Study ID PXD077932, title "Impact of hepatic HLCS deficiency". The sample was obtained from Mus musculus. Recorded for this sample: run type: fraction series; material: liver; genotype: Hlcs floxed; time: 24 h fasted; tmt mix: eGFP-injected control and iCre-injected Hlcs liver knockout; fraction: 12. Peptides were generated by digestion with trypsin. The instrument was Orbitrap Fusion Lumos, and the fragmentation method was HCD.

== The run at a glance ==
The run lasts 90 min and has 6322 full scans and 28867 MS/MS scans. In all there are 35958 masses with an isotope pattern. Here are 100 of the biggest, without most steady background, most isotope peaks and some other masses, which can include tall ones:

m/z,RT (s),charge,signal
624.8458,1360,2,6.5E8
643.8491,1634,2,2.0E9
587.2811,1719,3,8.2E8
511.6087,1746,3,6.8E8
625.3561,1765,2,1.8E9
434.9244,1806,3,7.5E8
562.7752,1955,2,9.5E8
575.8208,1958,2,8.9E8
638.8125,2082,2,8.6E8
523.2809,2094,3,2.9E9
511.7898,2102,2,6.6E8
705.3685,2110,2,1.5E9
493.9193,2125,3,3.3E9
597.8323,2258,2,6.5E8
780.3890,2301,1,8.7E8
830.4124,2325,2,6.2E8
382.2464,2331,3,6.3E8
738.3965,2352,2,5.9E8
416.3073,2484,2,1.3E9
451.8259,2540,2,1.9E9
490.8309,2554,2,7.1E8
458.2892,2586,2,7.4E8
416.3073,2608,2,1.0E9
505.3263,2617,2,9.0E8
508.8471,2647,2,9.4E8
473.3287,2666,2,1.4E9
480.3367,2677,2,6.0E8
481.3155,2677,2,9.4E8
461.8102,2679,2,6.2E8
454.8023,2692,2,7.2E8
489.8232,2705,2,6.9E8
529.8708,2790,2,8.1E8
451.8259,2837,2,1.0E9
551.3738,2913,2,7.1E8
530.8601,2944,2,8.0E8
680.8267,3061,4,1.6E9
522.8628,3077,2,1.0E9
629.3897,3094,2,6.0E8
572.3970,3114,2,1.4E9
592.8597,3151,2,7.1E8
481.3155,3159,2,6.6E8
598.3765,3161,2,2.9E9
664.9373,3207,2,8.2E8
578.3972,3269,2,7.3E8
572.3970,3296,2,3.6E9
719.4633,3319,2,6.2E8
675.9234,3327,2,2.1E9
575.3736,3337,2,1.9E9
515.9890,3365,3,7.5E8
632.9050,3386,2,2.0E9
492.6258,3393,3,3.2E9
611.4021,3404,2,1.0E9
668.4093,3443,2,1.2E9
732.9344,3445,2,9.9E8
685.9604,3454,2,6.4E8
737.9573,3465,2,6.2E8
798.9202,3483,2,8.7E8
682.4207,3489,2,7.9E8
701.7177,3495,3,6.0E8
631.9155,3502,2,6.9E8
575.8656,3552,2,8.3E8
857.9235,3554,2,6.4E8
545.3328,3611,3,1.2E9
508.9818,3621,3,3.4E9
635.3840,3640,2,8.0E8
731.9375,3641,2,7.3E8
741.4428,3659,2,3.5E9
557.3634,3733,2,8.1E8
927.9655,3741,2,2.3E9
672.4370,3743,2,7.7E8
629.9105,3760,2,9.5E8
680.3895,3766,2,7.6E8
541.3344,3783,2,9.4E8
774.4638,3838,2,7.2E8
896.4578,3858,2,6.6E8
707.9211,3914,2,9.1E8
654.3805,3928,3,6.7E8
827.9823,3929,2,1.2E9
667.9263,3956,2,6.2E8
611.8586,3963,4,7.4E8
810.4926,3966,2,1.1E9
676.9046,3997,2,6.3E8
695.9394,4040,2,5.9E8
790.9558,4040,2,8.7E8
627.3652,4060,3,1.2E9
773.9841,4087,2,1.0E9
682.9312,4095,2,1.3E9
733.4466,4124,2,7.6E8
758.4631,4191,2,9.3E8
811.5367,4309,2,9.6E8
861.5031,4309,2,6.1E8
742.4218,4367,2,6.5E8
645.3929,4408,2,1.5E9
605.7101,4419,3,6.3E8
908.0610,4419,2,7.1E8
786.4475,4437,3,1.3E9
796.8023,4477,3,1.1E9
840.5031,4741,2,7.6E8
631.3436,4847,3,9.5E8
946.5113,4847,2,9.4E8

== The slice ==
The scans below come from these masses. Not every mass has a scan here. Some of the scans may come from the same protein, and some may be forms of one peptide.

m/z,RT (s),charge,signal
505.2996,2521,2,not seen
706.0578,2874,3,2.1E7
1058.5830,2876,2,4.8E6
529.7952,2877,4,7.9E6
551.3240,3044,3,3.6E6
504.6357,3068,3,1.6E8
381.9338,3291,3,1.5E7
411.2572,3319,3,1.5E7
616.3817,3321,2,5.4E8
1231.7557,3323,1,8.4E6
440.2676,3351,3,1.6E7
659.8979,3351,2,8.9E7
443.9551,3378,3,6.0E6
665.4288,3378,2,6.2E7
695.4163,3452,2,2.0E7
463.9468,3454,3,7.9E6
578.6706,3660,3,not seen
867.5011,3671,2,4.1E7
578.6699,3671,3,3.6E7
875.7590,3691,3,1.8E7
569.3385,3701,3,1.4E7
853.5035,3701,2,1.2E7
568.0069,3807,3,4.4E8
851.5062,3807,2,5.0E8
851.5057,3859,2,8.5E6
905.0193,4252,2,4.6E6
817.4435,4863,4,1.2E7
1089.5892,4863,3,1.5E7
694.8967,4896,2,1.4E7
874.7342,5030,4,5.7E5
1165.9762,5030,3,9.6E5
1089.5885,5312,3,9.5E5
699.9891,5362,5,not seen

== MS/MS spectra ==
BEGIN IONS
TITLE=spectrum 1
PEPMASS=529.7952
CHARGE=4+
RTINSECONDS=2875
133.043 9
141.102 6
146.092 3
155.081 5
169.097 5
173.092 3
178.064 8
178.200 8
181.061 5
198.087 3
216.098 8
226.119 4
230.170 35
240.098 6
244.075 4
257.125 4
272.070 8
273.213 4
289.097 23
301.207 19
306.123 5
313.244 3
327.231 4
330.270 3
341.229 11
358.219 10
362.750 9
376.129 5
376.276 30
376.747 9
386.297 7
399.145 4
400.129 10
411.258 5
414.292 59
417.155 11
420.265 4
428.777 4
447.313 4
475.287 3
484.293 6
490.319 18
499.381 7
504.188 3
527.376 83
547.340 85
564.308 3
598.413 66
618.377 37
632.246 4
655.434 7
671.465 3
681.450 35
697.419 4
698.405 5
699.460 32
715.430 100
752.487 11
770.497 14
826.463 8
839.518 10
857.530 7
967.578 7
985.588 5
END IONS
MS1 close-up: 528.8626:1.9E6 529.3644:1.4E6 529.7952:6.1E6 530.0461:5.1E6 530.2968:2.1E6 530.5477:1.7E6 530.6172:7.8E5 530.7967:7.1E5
Sequence: (tmt)-ALLATASQC(cam)QQPAGNK(tmt)
Confidence: 99%
Could also be: none
Protein: Adenylyl cyclase-associated protein 1 (Cap1, P40124)
What each peak is: 133.043: imm C(cam), 141.102: int. PA-CO, 155.081: int. AT-H2O, 169.097: int. PA, 173.092: int. AT, 198.087: int. SQ-H2O, 216.098: int. SQ, 226.119: int. QP, 230.170: whole tag, 257.125: int. QQ, 273.213: a1, 289.097: int. QC(cam), 301.207: b1, 358.219: y5++, 376.129: int. SQC(cam), 376.276: y1, 386.297: a2, 414.292: b2, 417.155: int. QC(cam)Q, 490.319: y2, 499.381: a3, 504.188: int. SQC(cam)Q, 527.376: b3, 547.340: y3, 598.413: b4, 618.377: y4, 671.465: a5, 681.450: b5-H2O, 698.405: y5-NH3, 699.460: b5, 715.430: y5, 752.487: b6-H2O, 770.497: b6, 826.463: y6-NH3, 839.518: b7-H2O, 857.530: b7, 967.578: b8-H2O, 985.588: b8

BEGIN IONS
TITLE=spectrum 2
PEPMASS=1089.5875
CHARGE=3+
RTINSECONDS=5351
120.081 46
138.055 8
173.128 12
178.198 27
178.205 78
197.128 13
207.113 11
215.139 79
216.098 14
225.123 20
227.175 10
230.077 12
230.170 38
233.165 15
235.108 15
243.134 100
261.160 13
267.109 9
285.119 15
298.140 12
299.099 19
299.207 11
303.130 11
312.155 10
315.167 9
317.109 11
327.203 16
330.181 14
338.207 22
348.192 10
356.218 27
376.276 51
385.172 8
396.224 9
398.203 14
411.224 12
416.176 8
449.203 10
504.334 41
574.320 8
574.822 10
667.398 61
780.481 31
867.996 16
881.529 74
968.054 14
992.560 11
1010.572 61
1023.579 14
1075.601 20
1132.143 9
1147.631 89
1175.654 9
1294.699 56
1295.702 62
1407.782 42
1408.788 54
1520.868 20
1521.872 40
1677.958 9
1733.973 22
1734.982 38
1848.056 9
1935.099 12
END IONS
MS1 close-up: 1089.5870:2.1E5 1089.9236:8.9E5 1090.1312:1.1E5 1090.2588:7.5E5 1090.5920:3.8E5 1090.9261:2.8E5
Sequence: ELLFSVDNSISQSIGGVILFHETLYQK(tmt)
Confidence: 99%
Could also be: none
Protein: Fructose-bisphosphate aldolase B (Aldob, Q91Y97)
What each peak is: 120.081: imm F, 207.113: int. FS-CO, 215.139: a2, 216.098: int. SQ, 225.123: b2-H2O, 227.175: int. LL, 230.077: int. DN, 230.170: whole tag, 233.165: int. LF-CO, 235.108: int. FS, 243.134: b2, 261.160: int. LF, 267.109: int. HE, 285.119: int. SQS-H2O, 299.099: int. DNS-H2O, 303.130: int. SQS, 315.167: int. NSI, 317.109: int. DNS, 327.203: int. IGGV, 330.181: int. LFS-H2O, 338.207: b3-H2O, 348.192: int. LFS, 356.218: b3, 376.276: y1, 416.176: int. SVDN, 449.203: int. FSVD, 504.334: y2, 574.320: y7++, 574.822: y7++ M+1, 667.398: y3, 780.481: y4, 881.529: y5, 992.560: y6-H2O, 1010.572: y6, 1147.631: y7, 1294.699: y8, 1295.702: y8 M+1, 1407.782: y9, 1408.788: y9 M+1, 1520.868: y10, 1733.973: y13, 1734.982: y13 M+1

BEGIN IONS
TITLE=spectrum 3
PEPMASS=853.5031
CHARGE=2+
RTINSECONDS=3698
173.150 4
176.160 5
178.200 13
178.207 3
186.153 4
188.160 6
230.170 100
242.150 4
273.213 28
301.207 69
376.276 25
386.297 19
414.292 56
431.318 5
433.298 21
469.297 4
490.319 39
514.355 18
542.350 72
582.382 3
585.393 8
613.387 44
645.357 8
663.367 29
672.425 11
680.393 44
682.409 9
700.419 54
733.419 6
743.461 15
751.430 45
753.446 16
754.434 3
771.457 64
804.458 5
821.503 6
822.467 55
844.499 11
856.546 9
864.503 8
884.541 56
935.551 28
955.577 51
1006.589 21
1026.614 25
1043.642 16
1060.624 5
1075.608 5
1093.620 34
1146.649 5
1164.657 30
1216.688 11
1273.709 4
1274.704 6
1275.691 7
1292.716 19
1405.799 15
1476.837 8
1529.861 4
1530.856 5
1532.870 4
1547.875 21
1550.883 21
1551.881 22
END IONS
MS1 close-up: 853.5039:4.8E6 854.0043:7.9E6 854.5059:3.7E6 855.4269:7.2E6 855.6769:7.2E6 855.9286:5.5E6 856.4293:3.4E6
Sequence: (tmt)-ALQASALAAW(kyn)GGK(tmt)
Confidence: 90%
Could also be: none
Protein: Fructose-bisphosphate aldolase B (Aldob, Q91Y97)
What each peak is: 230.170: whole tag, 242.150: int. LQ, 273.213: a1, 301.207: b1, 376.276: y1, 386.297: a2, 414.292: b2, 433.298: y2, 490.319: y3, 514.355: a3, 542.350: b3, 585.393: a4, 613.387: b4, 663.367: y4-NH3, 672.425: a5, 680.393: y4, 682.409: b5-H2O, 700.419: b5, 743.461: a6, 751.430: y5, 753.446: b6-H2O, 754.434: b6-NH3, 771.457: b6, 822.467: y6, 844.499: precursor-H2O++, 856.546: a7, 884.541: b7, 935.551: y7, 955.577: b8, 1006.589: y8, 1026.614: b9, 1075.608: y9-H2O, 1093.620: y9, 1146.649: y10-H2O, 1164.657: y10, 1216.688: b10, 1273.709: b11, 1274.704: y11-H2O, 1275.691: y11-NH3, 1292.716: y11, 1405.799: y12

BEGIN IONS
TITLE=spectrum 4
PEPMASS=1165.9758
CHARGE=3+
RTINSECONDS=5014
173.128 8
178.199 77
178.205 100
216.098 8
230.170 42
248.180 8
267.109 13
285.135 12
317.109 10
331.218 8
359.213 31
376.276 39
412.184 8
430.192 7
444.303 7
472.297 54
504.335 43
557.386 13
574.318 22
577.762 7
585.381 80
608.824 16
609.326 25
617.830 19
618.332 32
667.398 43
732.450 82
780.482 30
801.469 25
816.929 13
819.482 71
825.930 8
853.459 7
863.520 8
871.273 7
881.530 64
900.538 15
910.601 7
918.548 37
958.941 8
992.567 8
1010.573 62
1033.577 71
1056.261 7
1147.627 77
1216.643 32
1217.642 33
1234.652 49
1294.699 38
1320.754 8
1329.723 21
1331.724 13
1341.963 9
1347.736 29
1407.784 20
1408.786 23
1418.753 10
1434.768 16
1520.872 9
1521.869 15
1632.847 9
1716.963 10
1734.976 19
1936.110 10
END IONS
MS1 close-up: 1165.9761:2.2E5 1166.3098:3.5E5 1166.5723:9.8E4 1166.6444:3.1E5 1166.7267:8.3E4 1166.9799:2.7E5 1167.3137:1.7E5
Compared with scan 2, the neutral mass is about 229.16 Da heavier. Shared peaks include that scan's y3, y4, y5, y6, y7++, y8, y9 and y10. Moved by the same mass: that scan's b2 to 472.297, b3 to 585.381.
Sequence: (tmt)-ELLFSVDNSISQSIGGVILFHETLYQK(tmt)
Confidence: 99%
Could also be: none
Protein: Fructose-bisphosphate aldolase B (Aldob, Q91Y97)
What each peak is: 216.098: int. SQ, 230.170: whole tag, 267.109: int. HE, 285.135: int. FH, 317.109: int. DNS, 331.218: a1, 359.213: b1, 376.276: y1, 430.192: int. DNSI, 444.303: a2, 472.297: b2, 504.335: y2, 557.386: a3, 574.318: y7++, 585.381: b3, 667.398: y3, 732.450: b4, 780.482: y4, 801.469: b5-H2O, 819.482: b5, 863.520: y5-H2O, 881.530: y5, 900.538: b6-H2O, 918.548: b6, 992.567: y6-H2O, 1010.573: y6, 1033.577: b7, 1147.627: b8, 1216.643: b9-H2O, 1217.642: b9-H2O M+1, 1234.652: b9, 1294.699: y8, 1329.723: b10-H2O, 1347.736: b10, 1407.784: y9, 1408.786: y9 M+1, 1434.768: b11, 1520.872: y10, 1521.869: y10 M+1, 1716.963: y13-NH3

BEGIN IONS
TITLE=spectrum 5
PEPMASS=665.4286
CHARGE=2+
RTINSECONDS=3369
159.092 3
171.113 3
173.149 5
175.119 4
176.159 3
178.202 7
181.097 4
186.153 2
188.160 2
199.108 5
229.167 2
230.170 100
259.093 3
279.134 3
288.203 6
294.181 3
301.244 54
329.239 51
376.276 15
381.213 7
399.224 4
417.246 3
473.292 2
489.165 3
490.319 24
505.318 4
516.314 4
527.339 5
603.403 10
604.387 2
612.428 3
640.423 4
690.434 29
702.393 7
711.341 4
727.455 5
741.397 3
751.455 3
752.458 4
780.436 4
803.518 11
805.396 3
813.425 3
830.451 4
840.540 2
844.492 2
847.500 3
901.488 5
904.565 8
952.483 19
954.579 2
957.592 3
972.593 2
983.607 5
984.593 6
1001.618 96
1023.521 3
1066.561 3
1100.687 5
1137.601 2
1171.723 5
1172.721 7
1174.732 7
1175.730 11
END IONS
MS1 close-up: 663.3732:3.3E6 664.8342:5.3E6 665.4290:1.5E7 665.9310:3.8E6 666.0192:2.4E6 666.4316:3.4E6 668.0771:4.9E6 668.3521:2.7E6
Sequence: (tmt)-VPTISINK(tmt)
Confidence: 99%
Could also be: none
Protein: Adenylyl cyclase-associated protein 1 (Cap1, P40124) (or a close relative)
What each peak is: 171.113: int. PT-CO, 181.097: int. PT-H2O, 199.108: int. PT, 230.170: whole tag, 301.244: a1, 329.239: b1, 376.276: y1, 399.224: int. PTIS, 473.292: y2-NH3, 490.319: y2, 527.339: b3, 603.403: y3, 612.428: a4, 640.423: b4, 690.434: y4, 727.455: b5, 803.518: y5, 840.540: b6, 904.565: y6, 954.579: b7, 983.607: y7-H2O, 984.593: y7-NH3, 1001.618: y7

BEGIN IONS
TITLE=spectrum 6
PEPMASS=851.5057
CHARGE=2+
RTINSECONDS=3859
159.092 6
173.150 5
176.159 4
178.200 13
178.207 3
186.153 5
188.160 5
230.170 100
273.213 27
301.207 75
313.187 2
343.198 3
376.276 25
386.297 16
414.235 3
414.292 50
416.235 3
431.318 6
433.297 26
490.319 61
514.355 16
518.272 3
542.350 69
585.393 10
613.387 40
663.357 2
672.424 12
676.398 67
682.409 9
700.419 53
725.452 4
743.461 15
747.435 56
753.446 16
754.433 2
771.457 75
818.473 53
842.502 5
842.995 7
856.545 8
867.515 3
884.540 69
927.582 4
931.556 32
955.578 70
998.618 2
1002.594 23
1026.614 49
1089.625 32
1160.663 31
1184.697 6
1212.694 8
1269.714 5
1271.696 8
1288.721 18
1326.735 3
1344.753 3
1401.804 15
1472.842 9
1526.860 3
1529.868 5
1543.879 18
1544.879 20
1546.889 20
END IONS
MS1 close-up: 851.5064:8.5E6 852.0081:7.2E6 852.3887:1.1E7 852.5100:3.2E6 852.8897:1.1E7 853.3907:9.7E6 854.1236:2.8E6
Relative to scan 3, the neutral mass is about 3.99 Da lighter. The peaks in common include scan 3's b5, b6, b7, b8, b9, y1, y2 and y3. Moved by the same mass: scan 3's b10 to 1212.694, b11 to 1269.714, y4 to 676.398, y5 to 747.435, y6 to 818.473.
Sequence: (tmt)-ALQASALAAWGGK(tmt)
Confidence: 99%
Could also be: none
Protein: Fructose-bisphosphate aldolase B (Aldob, Q91Y97)
What each peak is: 159.092: imm W, 230.170: whole tag, 273.213: a1, 301.207: b1, 313.187: int. LQA, 343.198: int. ASAL, 376.276: y1, 386.297: a2, 414.292: b2, 433.297: y2, 490.319: y3, 514.355: a3, 542.350: b3, 585.393: a4, 613.387: b4, 672.424: a5, 676.398: y4, 682.409: b5-H2O, 700.419: b5, 743.461: a6, 747.435: y5, 753.446: b6-H2O, 754.433: b6-NH3, 771.457: b6, 818.473: y6, 842.502: precursor-H2O++, 842.995: precursor-NH3++, 856.545: a7, 867.515: b7-NH3, 884.540: b7, 927.582: a8, 931.556: y7, 955.578: b8, 998.618: a9, 1002.594: y8, 1026.614: b9, 1089.625: y9, 1160.663: y10, 1184.697: a10, 1212.694: b10, 1269.714: b11, 1271.696: y11-NH3, 1288.721: y11, 1326.735: b12, 1401.804: y12

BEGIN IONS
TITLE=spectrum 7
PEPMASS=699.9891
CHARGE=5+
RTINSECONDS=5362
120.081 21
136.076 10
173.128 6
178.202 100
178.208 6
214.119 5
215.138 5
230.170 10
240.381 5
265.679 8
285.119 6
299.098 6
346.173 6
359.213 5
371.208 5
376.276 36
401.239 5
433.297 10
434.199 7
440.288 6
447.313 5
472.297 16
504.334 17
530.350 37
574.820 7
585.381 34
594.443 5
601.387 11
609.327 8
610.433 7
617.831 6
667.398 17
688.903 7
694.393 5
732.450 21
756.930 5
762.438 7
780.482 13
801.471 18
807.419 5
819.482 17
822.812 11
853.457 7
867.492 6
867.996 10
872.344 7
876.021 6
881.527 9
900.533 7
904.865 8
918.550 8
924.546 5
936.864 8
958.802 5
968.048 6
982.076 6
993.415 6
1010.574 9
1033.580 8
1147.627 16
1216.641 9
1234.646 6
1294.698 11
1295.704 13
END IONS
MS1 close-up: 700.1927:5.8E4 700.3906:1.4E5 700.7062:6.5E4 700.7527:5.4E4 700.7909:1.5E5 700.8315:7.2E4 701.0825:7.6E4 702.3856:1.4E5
The same neutral mass as scan 4, in a different charge state, but 6 min later. Recurring here: that scan's b9, y1, y2, y3, y4, y5, y6 and y8.
Sequence: (tmt)-ELLFSVDNSISQSIGGVILFHETLYQK(tmt)
Confidence: 99%
Could also be: none
Protein: Fructose-bisphosphate aldolase B (Aldob, Q91Y97)
What each peak is: 120.081: imm F, 136.076: imm Y, 214.119: int. GGV, 215.138: int. TL, 230.170: whole tag, 359.213: b1, 376.276: y1, 472.297: b2, 504.334: y2, 585.381: b3, 667.398: y3, 732.450: b4, 780.482: y4, 801.471: b5-H2O, 819.482: b5, 867.492: y13++, 867.996: y13++ M+1, 881.527: y5, 900.533: b6-H2O, 918.550: b6, 1010.574: y6, 1033.580: b7, 1147.627: b8, 1216.641: b9-H2O, 1234.646: b9, 1294.698: y8, 1295.704: y8 M+1

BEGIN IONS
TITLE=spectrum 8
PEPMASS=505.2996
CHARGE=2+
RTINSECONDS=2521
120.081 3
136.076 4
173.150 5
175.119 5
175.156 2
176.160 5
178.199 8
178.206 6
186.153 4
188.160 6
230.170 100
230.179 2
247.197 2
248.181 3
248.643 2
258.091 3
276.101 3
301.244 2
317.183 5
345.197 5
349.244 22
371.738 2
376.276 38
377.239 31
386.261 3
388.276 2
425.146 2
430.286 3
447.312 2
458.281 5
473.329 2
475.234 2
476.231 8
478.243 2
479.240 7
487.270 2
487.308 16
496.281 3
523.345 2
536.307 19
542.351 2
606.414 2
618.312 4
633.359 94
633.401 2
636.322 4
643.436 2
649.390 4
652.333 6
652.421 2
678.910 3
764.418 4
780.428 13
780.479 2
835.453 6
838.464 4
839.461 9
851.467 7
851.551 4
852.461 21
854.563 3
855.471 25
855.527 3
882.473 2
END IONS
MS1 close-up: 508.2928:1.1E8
Sequence: none found

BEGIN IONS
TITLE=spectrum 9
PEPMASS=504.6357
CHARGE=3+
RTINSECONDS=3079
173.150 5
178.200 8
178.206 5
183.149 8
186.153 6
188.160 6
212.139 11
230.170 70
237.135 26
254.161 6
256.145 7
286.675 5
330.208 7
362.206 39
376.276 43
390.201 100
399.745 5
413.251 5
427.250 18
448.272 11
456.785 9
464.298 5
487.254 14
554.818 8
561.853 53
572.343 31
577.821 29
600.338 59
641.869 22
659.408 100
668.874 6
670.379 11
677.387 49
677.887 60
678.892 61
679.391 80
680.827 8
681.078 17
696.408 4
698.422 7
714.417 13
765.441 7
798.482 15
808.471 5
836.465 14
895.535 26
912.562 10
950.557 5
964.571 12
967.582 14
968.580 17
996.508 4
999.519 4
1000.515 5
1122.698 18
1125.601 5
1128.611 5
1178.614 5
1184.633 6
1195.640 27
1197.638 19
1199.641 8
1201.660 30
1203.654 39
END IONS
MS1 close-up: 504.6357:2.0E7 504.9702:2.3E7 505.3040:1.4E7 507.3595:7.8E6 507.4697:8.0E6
Sequence: (tmt)-C(cam)PLPRPWK(tmt)
Confidence: 99%
Could also be: none
Protein: Fructose-bisphosphate aldolase B (Aldob, Q91Y97)
What each peak is: 230.170: whole tag, 254.161: int. PR, 330.208: y3++, 362.206: a1, 376.276: y1, 390.201: b1, 399.745: y4-NH3++, 427.250: b5++, 448.272: y5-NH3++, 456.785: y5++, 464.298: int. PLPR, 487.254: b2, 561.853: y7++, 572.343: a3, 600.338: b3, 659.408: y3, 798.482: y4-NH3, 836.465: b5-NH3, 895.535: y5-NH3, 912.562: y5, 1122.698: y7

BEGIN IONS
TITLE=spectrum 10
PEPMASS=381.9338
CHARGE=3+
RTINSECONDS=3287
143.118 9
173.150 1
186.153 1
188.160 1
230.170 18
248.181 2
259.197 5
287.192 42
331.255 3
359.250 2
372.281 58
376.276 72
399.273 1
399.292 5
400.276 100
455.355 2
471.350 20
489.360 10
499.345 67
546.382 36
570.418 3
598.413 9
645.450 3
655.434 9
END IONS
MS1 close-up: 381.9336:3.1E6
Sequence: (tmt)-GIVVGIK(tmt)
Confidence: 99%
Could also be: none
Protein: Fructose-bisphosphate aldolase B (Aldob, Q91Y97)
What each peak is: 230.170: whole tag, 259.197: a1, 287.192: b1, 359.250: y1-NH3, 372.281: a2, 376.276: y1, 400.276: b2, 471.350: a3, 489.360: y2, 499.345: b3, 546.382: y3, 570.418: a4, 598.413: b4, 645.450: y4, 655.434: b5

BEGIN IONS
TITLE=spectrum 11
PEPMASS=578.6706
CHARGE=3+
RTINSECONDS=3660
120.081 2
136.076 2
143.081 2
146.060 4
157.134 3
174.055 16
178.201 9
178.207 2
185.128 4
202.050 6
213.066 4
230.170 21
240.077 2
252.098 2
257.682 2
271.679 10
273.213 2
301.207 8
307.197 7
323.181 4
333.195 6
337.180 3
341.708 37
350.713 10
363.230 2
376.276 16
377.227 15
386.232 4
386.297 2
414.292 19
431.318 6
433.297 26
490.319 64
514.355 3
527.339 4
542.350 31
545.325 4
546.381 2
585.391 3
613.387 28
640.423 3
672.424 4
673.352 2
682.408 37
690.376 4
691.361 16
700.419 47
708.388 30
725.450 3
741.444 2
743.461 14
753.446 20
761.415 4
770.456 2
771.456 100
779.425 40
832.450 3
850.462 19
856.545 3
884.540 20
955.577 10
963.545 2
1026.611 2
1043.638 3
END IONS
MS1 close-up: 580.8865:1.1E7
Against scan 6, this peptide measures about 31.99 Da heavier. The peaks in common include scan 6's b5, b6, b7, b8, b9, y1, y2 and y3. Shifted by that mass: that scan's y4 to 708.388, y5 to 779.425, y6 to 850.462, y7 to 963.545.
Sequence: (tmt)-ALQASALAAW(diox)GGK(tmt)
Confidence: 90%
Could also be: none
Protein: Fructose-bisphosphate aldolase B (Aldob, Q91Y97)
What each peak is: 143.081: int. AA, 157.134: int. AL-CO, 185.128: int. AL, 230.170: whole tag, 273.213: a1, 301.207: b1, 376.276: y1, 386.297: a2, 414.292: b2, 433.297: y2, 490.319: y3, 514.355: a3, 542.350: b3, 585.391: a4, 613.387: b4, 672.424: a5, 682.408: b5-H2O, 690.376: y4-H2O, 691.361: y4-NH3, 700.419: b5, 708.388: y4, 743.461: a6, 753.446: b6-H2O, 771.456: b6, 779.425: y5, 850.462: y6, 856.545: a7, 884.540: b7, 955.577: b8, 963.545: y7, 1026.611: b9

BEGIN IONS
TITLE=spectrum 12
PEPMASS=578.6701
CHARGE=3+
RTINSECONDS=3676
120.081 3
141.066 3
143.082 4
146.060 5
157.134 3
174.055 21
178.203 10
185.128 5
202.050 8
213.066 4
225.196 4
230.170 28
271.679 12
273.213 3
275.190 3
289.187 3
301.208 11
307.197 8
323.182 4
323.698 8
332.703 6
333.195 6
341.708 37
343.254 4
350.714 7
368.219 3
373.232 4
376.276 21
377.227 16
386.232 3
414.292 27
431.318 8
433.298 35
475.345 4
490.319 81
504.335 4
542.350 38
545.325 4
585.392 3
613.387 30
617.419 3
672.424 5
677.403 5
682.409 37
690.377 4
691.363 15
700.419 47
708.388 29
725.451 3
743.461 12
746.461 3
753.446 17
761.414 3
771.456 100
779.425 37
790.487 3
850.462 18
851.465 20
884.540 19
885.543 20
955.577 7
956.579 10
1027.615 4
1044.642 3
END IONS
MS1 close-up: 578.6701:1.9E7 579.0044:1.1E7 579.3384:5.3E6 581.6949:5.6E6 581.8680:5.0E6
The same precursor as scan 11 and at about the same time. Recurring here: that scan's b7, b8, y1, y2, y3, y4, y5 and y6.
Sequence: (tmt)-ALQASALAAW(diox)GGK(tmt)
Confidence: 90%
Could also be: none
Protein: Fructose-bisphosphate aldolase B (Aldob, Q91Y97)
What each peak is: 143.082: int. AA, 157.134: int. AL-CO, 185.128: int. AL, 230.170: whole tag, 273.213: a1, 301.208: b1, 376.276: y1, 414.292: b2, 433.298: y2, 490.319: y3, 542.350: b3, 585.392: a4, 613.387: b4, 672.424: a5, 682.409: b5-H2O, 690.377: y4-H2O, 691.363: y4-NH3, 700.419: b5, 708.388: y4, 743.461: a6, 753.446: b6-H2O, 771.456: b6, 779.425: y5, 850.462: y6, 884.540: b7, 885.543: b7 M+1, 955.577: b8

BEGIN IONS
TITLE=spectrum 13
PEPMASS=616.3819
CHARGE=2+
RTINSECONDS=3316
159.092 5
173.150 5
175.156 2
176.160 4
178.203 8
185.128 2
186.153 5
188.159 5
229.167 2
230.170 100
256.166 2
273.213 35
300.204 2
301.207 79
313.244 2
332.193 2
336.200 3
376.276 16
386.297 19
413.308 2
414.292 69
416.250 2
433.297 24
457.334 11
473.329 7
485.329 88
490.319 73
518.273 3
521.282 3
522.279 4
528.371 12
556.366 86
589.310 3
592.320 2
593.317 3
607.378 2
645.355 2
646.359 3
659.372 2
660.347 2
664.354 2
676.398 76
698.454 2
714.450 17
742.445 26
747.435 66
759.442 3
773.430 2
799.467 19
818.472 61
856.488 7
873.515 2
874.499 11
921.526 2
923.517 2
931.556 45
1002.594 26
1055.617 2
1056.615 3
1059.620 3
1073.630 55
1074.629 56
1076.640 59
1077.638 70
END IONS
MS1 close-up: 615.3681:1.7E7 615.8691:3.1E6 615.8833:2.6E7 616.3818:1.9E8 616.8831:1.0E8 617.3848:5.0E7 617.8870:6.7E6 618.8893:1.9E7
Compared with scan 6, this peptide measures about 470.25 Da lighter. Recurring here: that scan's b2, y1, y2, y3, y4, y5, y6 and y7. Shifted by that mass: scan 6's b8 to 485.329 (b3 here), b9 to 556.366 (b4 here), b10 to 742.445 (b5 here), b11 to 799.467 (b6 here), b12 to 856.488 (b7 here).
Sequence: (tmt)-ALAAWGGK(tmt)
Confidence: 99%
Could also be: none
Protein: Fructose-bisphosphate aldolase B (Aldob, Q91Y97)
What each peak is: 159.092: imm W, 185.128: int. LA, 230.170: whole tag, 256.166: int. LAA, 273.213: a1, 301.207: b1, 376.276: y1, 386.297: a2, 414.292: b2, 433.297: y2, 457.334: a3, 485.329: b3, 490.319: y3, 528.371: a4, 556.366: b4, 607.378: precursor-H2O++, 659.372: y4-NH3, 676.398: y4, 714.450: a5, 742.445: b5, 747.435: y5, 799.467: b6, 818.472: y6, 856.488: b7, 931.556: y7

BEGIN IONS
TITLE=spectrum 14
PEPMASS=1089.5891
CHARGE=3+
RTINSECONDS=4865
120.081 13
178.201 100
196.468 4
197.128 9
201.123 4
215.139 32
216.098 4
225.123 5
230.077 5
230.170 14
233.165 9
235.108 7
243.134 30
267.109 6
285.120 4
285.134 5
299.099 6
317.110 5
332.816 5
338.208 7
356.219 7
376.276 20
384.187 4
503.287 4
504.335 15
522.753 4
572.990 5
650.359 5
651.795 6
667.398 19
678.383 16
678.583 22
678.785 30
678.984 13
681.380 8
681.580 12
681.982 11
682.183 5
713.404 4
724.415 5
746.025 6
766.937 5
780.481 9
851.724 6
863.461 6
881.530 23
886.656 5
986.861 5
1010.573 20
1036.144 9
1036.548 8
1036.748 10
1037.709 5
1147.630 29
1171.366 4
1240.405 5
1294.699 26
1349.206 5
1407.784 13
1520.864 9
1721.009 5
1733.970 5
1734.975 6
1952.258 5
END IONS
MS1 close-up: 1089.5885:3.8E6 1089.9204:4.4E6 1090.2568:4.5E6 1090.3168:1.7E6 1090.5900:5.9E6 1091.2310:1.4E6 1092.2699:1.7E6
The same precursor as scan 2, but 8 min earlier. Shared peaks include that scan's y4, y5, y6, y7, y8, y9, y10 and y13.
Sequence: ELLFSVDNSISQSIGGVILFHETLYQK(tmt)
Confidence: 99%
Could also be: none
Protein: Fructose-bisphosphate aldolase B (Aldob, Q91Y97)
What each peak is: 120.081: imm F, 201.123: int. SI, 215.139: a2, 216.098: int. SQ, 225.123: b2-H2O, 230.077: int. DN, 230.170: whole tag, 235.108: int. FS, 243.134: b2, 267.109: int. HE, 285.134: int. FH, 299.099: int. DNS-H2O, 317.110: int. DNS, 338.208: b3-H2O, 356.219: b3, 376.276: y1, 503.287: b4, 504.335: y2, 667.398: y3, 780.481: y4, 881.530: y5, 1010.573: y6, 1147.630: y7, 1294.699: y8, 1407.784: y9, 1520.864: y10, 1733.970: y13, 1734.975: y13 M+1

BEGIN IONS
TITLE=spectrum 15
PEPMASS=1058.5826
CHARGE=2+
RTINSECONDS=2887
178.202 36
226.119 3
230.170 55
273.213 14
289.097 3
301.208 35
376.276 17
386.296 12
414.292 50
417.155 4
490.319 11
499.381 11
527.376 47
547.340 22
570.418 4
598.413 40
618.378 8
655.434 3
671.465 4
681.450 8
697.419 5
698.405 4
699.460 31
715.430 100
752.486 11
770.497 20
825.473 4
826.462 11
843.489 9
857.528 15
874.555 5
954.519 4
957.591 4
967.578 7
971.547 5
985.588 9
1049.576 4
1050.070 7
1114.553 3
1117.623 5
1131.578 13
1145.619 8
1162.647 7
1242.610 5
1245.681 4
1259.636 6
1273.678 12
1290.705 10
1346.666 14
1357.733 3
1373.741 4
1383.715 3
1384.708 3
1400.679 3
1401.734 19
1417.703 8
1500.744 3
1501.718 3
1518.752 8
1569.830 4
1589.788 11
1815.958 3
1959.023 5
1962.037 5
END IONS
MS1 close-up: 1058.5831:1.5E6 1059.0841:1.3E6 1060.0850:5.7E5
The same neutral mass as scan 1, at another charge and at about the same time. Shared peaks include scan 1's b6, b7, b8, y1, y2, y3, y4 and y5.
Sequence: (tmt)-ALLATASQC(cam)QQPAGNK(tmt)
Confidence: 99%
Could also be: none
Protein: Adenylyl cyclase-associated protein 1 (Cap1, P40124)
What each peak is: 226.119: int. QP, 230.170: whole tag, 273.213: a1, 289.097: int. QC(cam), 301.208: b1, 376.276: y1, 386.296: a2, 414.292: b2, 417.155: int. QC(cam)Q, 490.319: y2, 499.381: a3, 527.376: b3, 547.340: y3, 570.418: a4, 598.413: b4, 618.378: y4, 671.465: a5, 681.450: b5-H2O, 698.405: y5-NH3, 699.460: b5, 715.430: y5, 752.486: b6-H2O, 770.497: b6, 826.462: y6-NH3, 843.489: y6, 857.528: b7, 954.519: y7-NH3, 957.591: a8, 967.578: b8-H2O, 971.547: y7, 985.588: b8, 1049.576: precursor-H2O++, 1050.070: precursor-NH3++, 1114.553: y8-NH3, 1117.623: a9, 1131.578: y8, 1145.619: b9, 1242.610: y9-NH3, 1245.681: a10, 1259.636: y9, 1273.678: b10, 1346.666: y10, 1373.741: a11, 1383.715: b11-H2O, 1384.708: b11-NH3, 1400.679: y11-NH3, 1401.734: b11, 1417.703: y11, 1500.744: y12-H2O, 1501.718: y12-NH3, 1518.752: y12, 1569.830: b13, 1589.788: y13, 1815.958: y15

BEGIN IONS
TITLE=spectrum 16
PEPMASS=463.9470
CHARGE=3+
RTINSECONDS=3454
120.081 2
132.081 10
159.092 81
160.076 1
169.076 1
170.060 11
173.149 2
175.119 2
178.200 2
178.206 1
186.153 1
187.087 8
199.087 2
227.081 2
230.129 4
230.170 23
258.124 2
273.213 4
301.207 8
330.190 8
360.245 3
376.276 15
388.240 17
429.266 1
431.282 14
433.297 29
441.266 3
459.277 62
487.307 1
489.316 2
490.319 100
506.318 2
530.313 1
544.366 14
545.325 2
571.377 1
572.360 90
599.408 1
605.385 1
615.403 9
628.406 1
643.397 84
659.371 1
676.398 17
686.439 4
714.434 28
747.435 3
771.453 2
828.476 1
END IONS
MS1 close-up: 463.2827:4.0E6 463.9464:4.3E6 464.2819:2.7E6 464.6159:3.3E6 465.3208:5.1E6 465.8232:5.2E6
Against scan 13, the neutral mass is about 158.07 Da heavier. The peaks in common include that scan's b1, y1, y2, y3, y4 and y5. Shifted by that mass: scan 13's b2 to 572.360 (b4 here), b3 to 643.397 (b5 here), b4 to 714.434 (b6 here).
Sequence: (tmt)-ASALAAWGGK(tmt)
Confidence: 99%
Could also be: none
Protein: Fructose-bisphosphate aldolase B (Aldob, Q91Y97)
What each peak is: 159.092: imm W, 230.129: int. AW-CO, 230.170: whole tag, 258.124: int. AW, 273.213: a1, 301.207: b1, 330.190: y4-NH3++, 360.245: a2, 376.276: y1, 388.240: b2, 431.282: a3, 433.297: y2, 441.266: b3-H2O, 459.277: b3, 490.319: y3, 544.366: a4, 572.360: b4, 615.403: a5, 643.397: b5, 659.371: y4-NH3, 676.398: y4, 686.439: a6, 714.434: b6, 747.435: y5

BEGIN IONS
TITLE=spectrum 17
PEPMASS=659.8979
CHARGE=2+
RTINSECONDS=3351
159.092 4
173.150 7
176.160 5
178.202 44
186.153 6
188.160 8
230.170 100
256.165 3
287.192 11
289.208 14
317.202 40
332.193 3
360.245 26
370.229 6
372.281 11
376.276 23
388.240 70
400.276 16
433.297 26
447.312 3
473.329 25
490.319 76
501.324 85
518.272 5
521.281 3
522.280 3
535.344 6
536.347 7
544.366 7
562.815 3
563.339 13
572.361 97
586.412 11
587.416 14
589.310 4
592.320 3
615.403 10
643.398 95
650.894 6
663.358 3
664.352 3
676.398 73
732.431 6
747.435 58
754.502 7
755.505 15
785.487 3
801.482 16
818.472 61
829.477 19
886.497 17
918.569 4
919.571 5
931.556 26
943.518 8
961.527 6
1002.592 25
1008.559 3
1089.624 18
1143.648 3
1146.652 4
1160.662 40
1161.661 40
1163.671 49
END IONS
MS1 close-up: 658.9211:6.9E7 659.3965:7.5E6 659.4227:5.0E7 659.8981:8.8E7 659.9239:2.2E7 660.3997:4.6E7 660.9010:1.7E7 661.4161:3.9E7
Relative to scan 16, the neutral mass is about 71.04 Da lighter. Shared peaks include scan 16's y1, y2, y3, y4 and y5. Moved by the same mass: that scan's b2 to 317.202 (b1 here), b3 to 388.240 (b2 here), b4 to 501.324 (b3 here), b5 to 572.361 (b4 here), b6 to 643.398 (b5 here).
Sequence: (tmt)-SALAAWGGK(tmt)
Confidence: 99%
Could also be: none
Protein: Fructose-bisphosphate aldolase B (Aldob, Q91Y97)
What each peak is: 159.092: imm W, 230.170: whole tag, 256.165: int. ALA, 289.208: a1, 317.202: b1, 360.245: a2, 370.229: b2-H2O, 376.276: y1, 388.240: b2, 433.297: y2, 473.329: a3, 490.319: y3, 501.324: b3, 544.366: a4, 572.361: b4, 615.403: a5, 643.398: b5, 650.894: precursor-H2O++, 676.398: y4, 747.435: y5, 801.482: a6, 818.472: y6, 829.477: b6, 886.497: b7, 931.556: y7, 943.518: b8, 1002.592: y8

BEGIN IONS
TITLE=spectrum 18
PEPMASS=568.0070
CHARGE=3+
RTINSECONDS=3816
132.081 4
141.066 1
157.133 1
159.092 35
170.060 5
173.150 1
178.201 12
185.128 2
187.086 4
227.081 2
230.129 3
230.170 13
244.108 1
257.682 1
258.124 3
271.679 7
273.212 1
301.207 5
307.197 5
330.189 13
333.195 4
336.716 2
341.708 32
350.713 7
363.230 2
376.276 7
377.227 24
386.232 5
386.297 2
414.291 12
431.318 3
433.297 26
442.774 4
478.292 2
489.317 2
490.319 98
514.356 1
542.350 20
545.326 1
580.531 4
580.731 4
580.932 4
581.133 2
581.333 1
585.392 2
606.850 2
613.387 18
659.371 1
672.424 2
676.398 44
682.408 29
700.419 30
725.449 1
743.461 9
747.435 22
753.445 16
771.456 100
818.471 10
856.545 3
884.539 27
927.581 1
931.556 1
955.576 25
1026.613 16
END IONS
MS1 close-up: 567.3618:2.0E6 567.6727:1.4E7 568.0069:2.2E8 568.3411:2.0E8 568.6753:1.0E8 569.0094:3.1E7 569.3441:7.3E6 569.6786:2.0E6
The same neutral mass as scan 6, in a different charge state. The peaks in common include scan 6's b9, y1, y2, y3, y4, y5, y6 and y7.
Sequence: (tmt)-ALQASALAAWGGK(tmt)
Confidence: 99%
Could also be: none
Protein: Fructose-bisphosphate aldolase B (Aldob, Q91Y97)
What each peak is: 157.133: int. AL-CO, 159.092: imm W, 185.128: int. AL, 230.129: int. AW-CO, 230.170: whole tag, 244.108: int. WG, 258.124: int. AW, 273.212: a1, 301.207: b1, 330.189: y4-NH3++, 376.276: y1, 386.297: a2, 414.291: b2, 433.297: y2, 490.319: y3, 514.356: a3, 542.350: b3, 585.392: a4, 613.387: b4, 659.371: y4-NH3, 672.424: a5, 676.398: y4, 682.408: b5-H2O, 700.419: b5, 743.461: a6, 747.435: y5, 753.445: b6-H2O, 771.456: b6, 818.471: y6, 856.545: a7, 884.539: b7, 927.581: a8, 931.556: y7, 955.576: b8, 1026.613: b9

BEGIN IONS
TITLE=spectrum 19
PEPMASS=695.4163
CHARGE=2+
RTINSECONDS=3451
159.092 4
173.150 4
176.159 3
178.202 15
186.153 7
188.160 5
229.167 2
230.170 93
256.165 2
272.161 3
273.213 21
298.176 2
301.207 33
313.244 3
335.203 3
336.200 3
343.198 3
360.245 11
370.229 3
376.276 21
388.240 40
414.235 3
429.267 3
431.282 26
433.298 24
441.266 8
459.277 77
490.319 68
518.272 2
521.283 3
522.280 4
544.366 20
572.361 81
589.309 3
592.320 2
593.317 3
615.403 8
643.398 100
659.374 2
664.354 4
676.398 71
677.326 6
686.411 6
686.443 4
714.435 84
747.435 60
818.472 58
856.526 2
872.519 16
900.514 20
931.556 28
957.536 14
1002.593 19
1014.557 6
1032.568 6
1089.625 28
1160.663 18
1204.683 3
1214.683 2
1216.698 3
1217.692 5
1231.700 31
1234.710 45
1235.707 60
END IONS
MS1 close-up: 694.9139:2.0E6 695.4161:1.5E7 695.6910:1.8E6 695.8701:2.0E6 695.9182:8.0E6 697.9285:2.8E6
The same neutral mass as scan 16, in a different charge state and at about the same time. The peaks in common include scan 16's b4, b5, b6, y1, y2, y3, y4 and y5.
Sequence: (tmt)-ASALAAWGGK(tmt)
Confidence: 99%
Could also be: none
Protein: Fructose-bisphosphate aldolase B (Aldob, Q91Y97)
What each peak is: 159.092: imm W, 230.170: whole tag, 256.165: int. ALA, 272.161: int. SAL, 273.213: a1, 301.207: b1, 343.198: int. SALA, 360.245: a2, 370.229: b2-H2O, 376.276: y1, 388.240: b2, 431.282: a3, 433.298: y2, 441.266: b3-H2O, 459.277: b3, 490.319: y3, 544.366: a4, 572.361: b4, 615.403: a5, 643.398: b5, 659.374: y4-NH3, 676.398: y4, 686.411: precursor-H2O++, 686.443: a6, 714.435: b6, 747.435: y5, 818.472: y6, 872.519: a7, 900.514: b7, 931.556: y7, 957.536: b8, 1002.593: y8, 1014.557: b9, 1089.625: y9

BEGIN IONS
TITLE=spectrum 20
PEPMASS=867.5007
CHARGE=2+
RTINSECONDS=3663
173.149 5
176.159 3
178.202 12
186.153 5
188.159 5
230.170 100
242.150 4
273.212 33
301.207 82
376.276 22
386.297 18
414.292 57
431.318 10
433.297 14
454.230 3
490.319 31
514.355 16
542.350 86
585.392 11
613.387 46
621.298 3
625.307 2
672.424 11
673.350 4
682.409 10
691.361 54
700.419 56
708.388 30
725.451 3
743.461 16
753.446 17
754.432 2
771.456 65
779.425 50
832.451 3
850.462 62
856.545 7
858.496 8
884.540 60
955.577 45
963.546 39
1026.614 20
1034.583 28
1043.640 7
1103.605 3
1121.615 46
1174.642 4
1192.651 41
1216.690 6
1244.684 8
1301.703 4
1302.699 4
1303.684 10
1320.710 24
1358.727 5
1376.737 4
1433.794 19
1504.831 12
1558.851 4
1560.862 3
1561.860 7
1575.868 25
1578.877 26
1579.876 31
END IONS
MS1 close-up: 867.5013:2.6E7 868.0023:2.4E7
Same neutral mass as scan 12, at another charge and at about the same time. The peaks in common include that scan's b7, b8, y1, y2, y3, y4, y5 and y6.
Sequence: (tmt)-ALQASALAAW(diox)GGK(tmt)
Confidence: 90%
Could also be: none
Protein: Fructose-bisphosphate aldolase B (Aldob, Q91Y97)
What each peak is: 230.170: whole tag, 242.150: int. LQ, 273.212: a1, 301.207: b1, 376.276: y1, 386.297: a2, 414.292: b2, 433.297: y2, 490.319: y3, 514.355: a3, 542.350: b3, 585.392: a4, 613.387: b4, 672.424: a5, 682.409: b5-H2O, 691.361: y4-NH3, 700.419: b5, 708.388: y4, 743.461: a6, 753.446: b6-H2O, 754.432: b6-NH3, 771.456: b6, 779.425: y5, 850.462: y6, 856.545: a7, 858.496: precursor-H2O++, 884.540: b7, 955.577: b8, 963.546: y7, 1026.614: b9, 1034.583: y8, 1103.605: y9-H2O, 1121.615: y9, 1174.642: y10-H2O, 1192.651: y10, 1216.690: a10, 1244.684: b10, 1301.703: b11, 1302.699: y11-H2O, 1303.684: y11-NH3, 1320.710: y11, 1358.727: b12, 1433.794: y12

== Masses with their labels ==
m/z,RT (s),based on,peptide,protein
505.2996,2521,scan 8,unlabelled,-
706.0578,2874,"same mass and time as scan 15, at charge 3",(tmt)-ALLATASQC(cam)QQPAGNK(tmt),Cap1
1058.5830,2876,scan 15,(tmt)-ALLATASQC(cam)QQPAGNK(tmt),Cap1
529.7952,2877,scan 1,(tmt)-ALLATASQC(cam)QQPAGNK(tmt),Cap1
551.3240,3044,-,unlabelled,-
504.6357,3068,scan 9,(tmt)-C(cam)PLPRPWK(tmt),Aldob
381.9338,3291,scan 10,(tmt)-GIVVGIK(tmt),Aldob
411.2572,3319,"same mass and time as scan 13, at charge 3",(tmt)-ALAAWGGK(tmt),Aldob
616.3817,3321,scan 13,(tmt)-ALAAWGGK(tmt),Aldob
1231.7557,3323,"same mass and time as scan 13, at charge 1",(tmt)-ALAAWGGK(tmt),Aldob
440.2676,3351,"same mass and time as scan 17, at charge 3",(tmt)-SALAAWGGK(tmt),Aldob
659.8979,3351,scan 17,(tmt)-SALAAWGGK(tmt),Aldob
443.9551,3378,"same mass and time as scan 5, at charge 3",(tmt)-VPTISINK(tmt),Cap1 (or a close relative)
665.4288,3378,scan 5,(tmt)-VPTISINK(tmt),Cap1 (or a close relative)
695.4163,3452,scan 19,(tmt)-ASALAAWGGK(tmt),Aldob
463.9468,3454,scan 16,(tmt)-ASALAAWGGK(tmt),Aldob
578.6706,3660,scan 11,(tmt)-ALQASALAAW(diox)GGK(tmt),Aldob
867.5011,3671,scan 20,(tmt)-ALQASALAAW(diox)GGK(tmt),Aldob
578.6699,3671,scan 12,(tmt)-ALQASALAAW(diox)GGK(tmt),Aldob
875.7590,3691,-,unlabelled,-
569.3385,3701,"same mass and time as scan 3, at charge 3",(tmt)-ALQASALAAW(kyn)GGK(tmt),Aldob
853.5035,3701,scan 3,(tmt)-ALQASALAAW(kyn)GGK(tmt),Aldob
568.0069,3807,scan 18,(tmt)-ALQASALAAWGGK(tmt),Aldob
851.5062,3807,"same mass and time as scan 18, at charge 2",(tmt)-ALQASALAAWGGK(tmt),Aldob
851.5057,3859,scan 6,(tmt)-ALQASALAAWGGK(tmt),Aldob
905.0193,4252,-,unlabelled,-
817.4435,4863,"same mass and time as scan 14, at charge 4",ELLFSVDNSISQSIGGVILFHETLYQK(tmt),Aldob
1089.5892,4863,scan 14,ELLFSVDNSISQSIGGVILFHETLYQK(tmt),Aldob
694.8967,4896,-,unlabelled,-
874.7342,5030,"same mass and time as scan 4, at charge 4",(tmt)-ELLFSVDNSISQSIGGVILFHETLYQK(tmt),Aldob
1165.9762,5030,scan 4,(tmt)-ELLFSVDNSISQSIGGVILFHETLYQK(tmt),Aldob
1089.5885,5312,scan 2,ELLFSVDNSISQSIGGVILFHETLYQK(tmt),Aldob
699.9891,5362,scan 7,(tmt)-ELLFSVDNSISQSIGGVILFHETLYQK(tmt),Aldob

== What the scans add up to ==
- Scans 1, 5 and 15: 2 peptides of Adenylyl cyclase-associated protein 1 (Cap1, P40124). These scans cover residues 84-99 and 404-411 of its 474 residues. 1 of the peptides could also come from a close relative.
- Scans 2, 3, 4, 6, 7, 9, 10, 11, 12, 13, 14, 16, 17, 18, 19 and 20: 7 peptides of Fructose-bisphosphate aldolase B (Aldob, Q91Y97). These scans cover residues 61-87, 102-108, 290-297 and 305-317 of its 364 residues.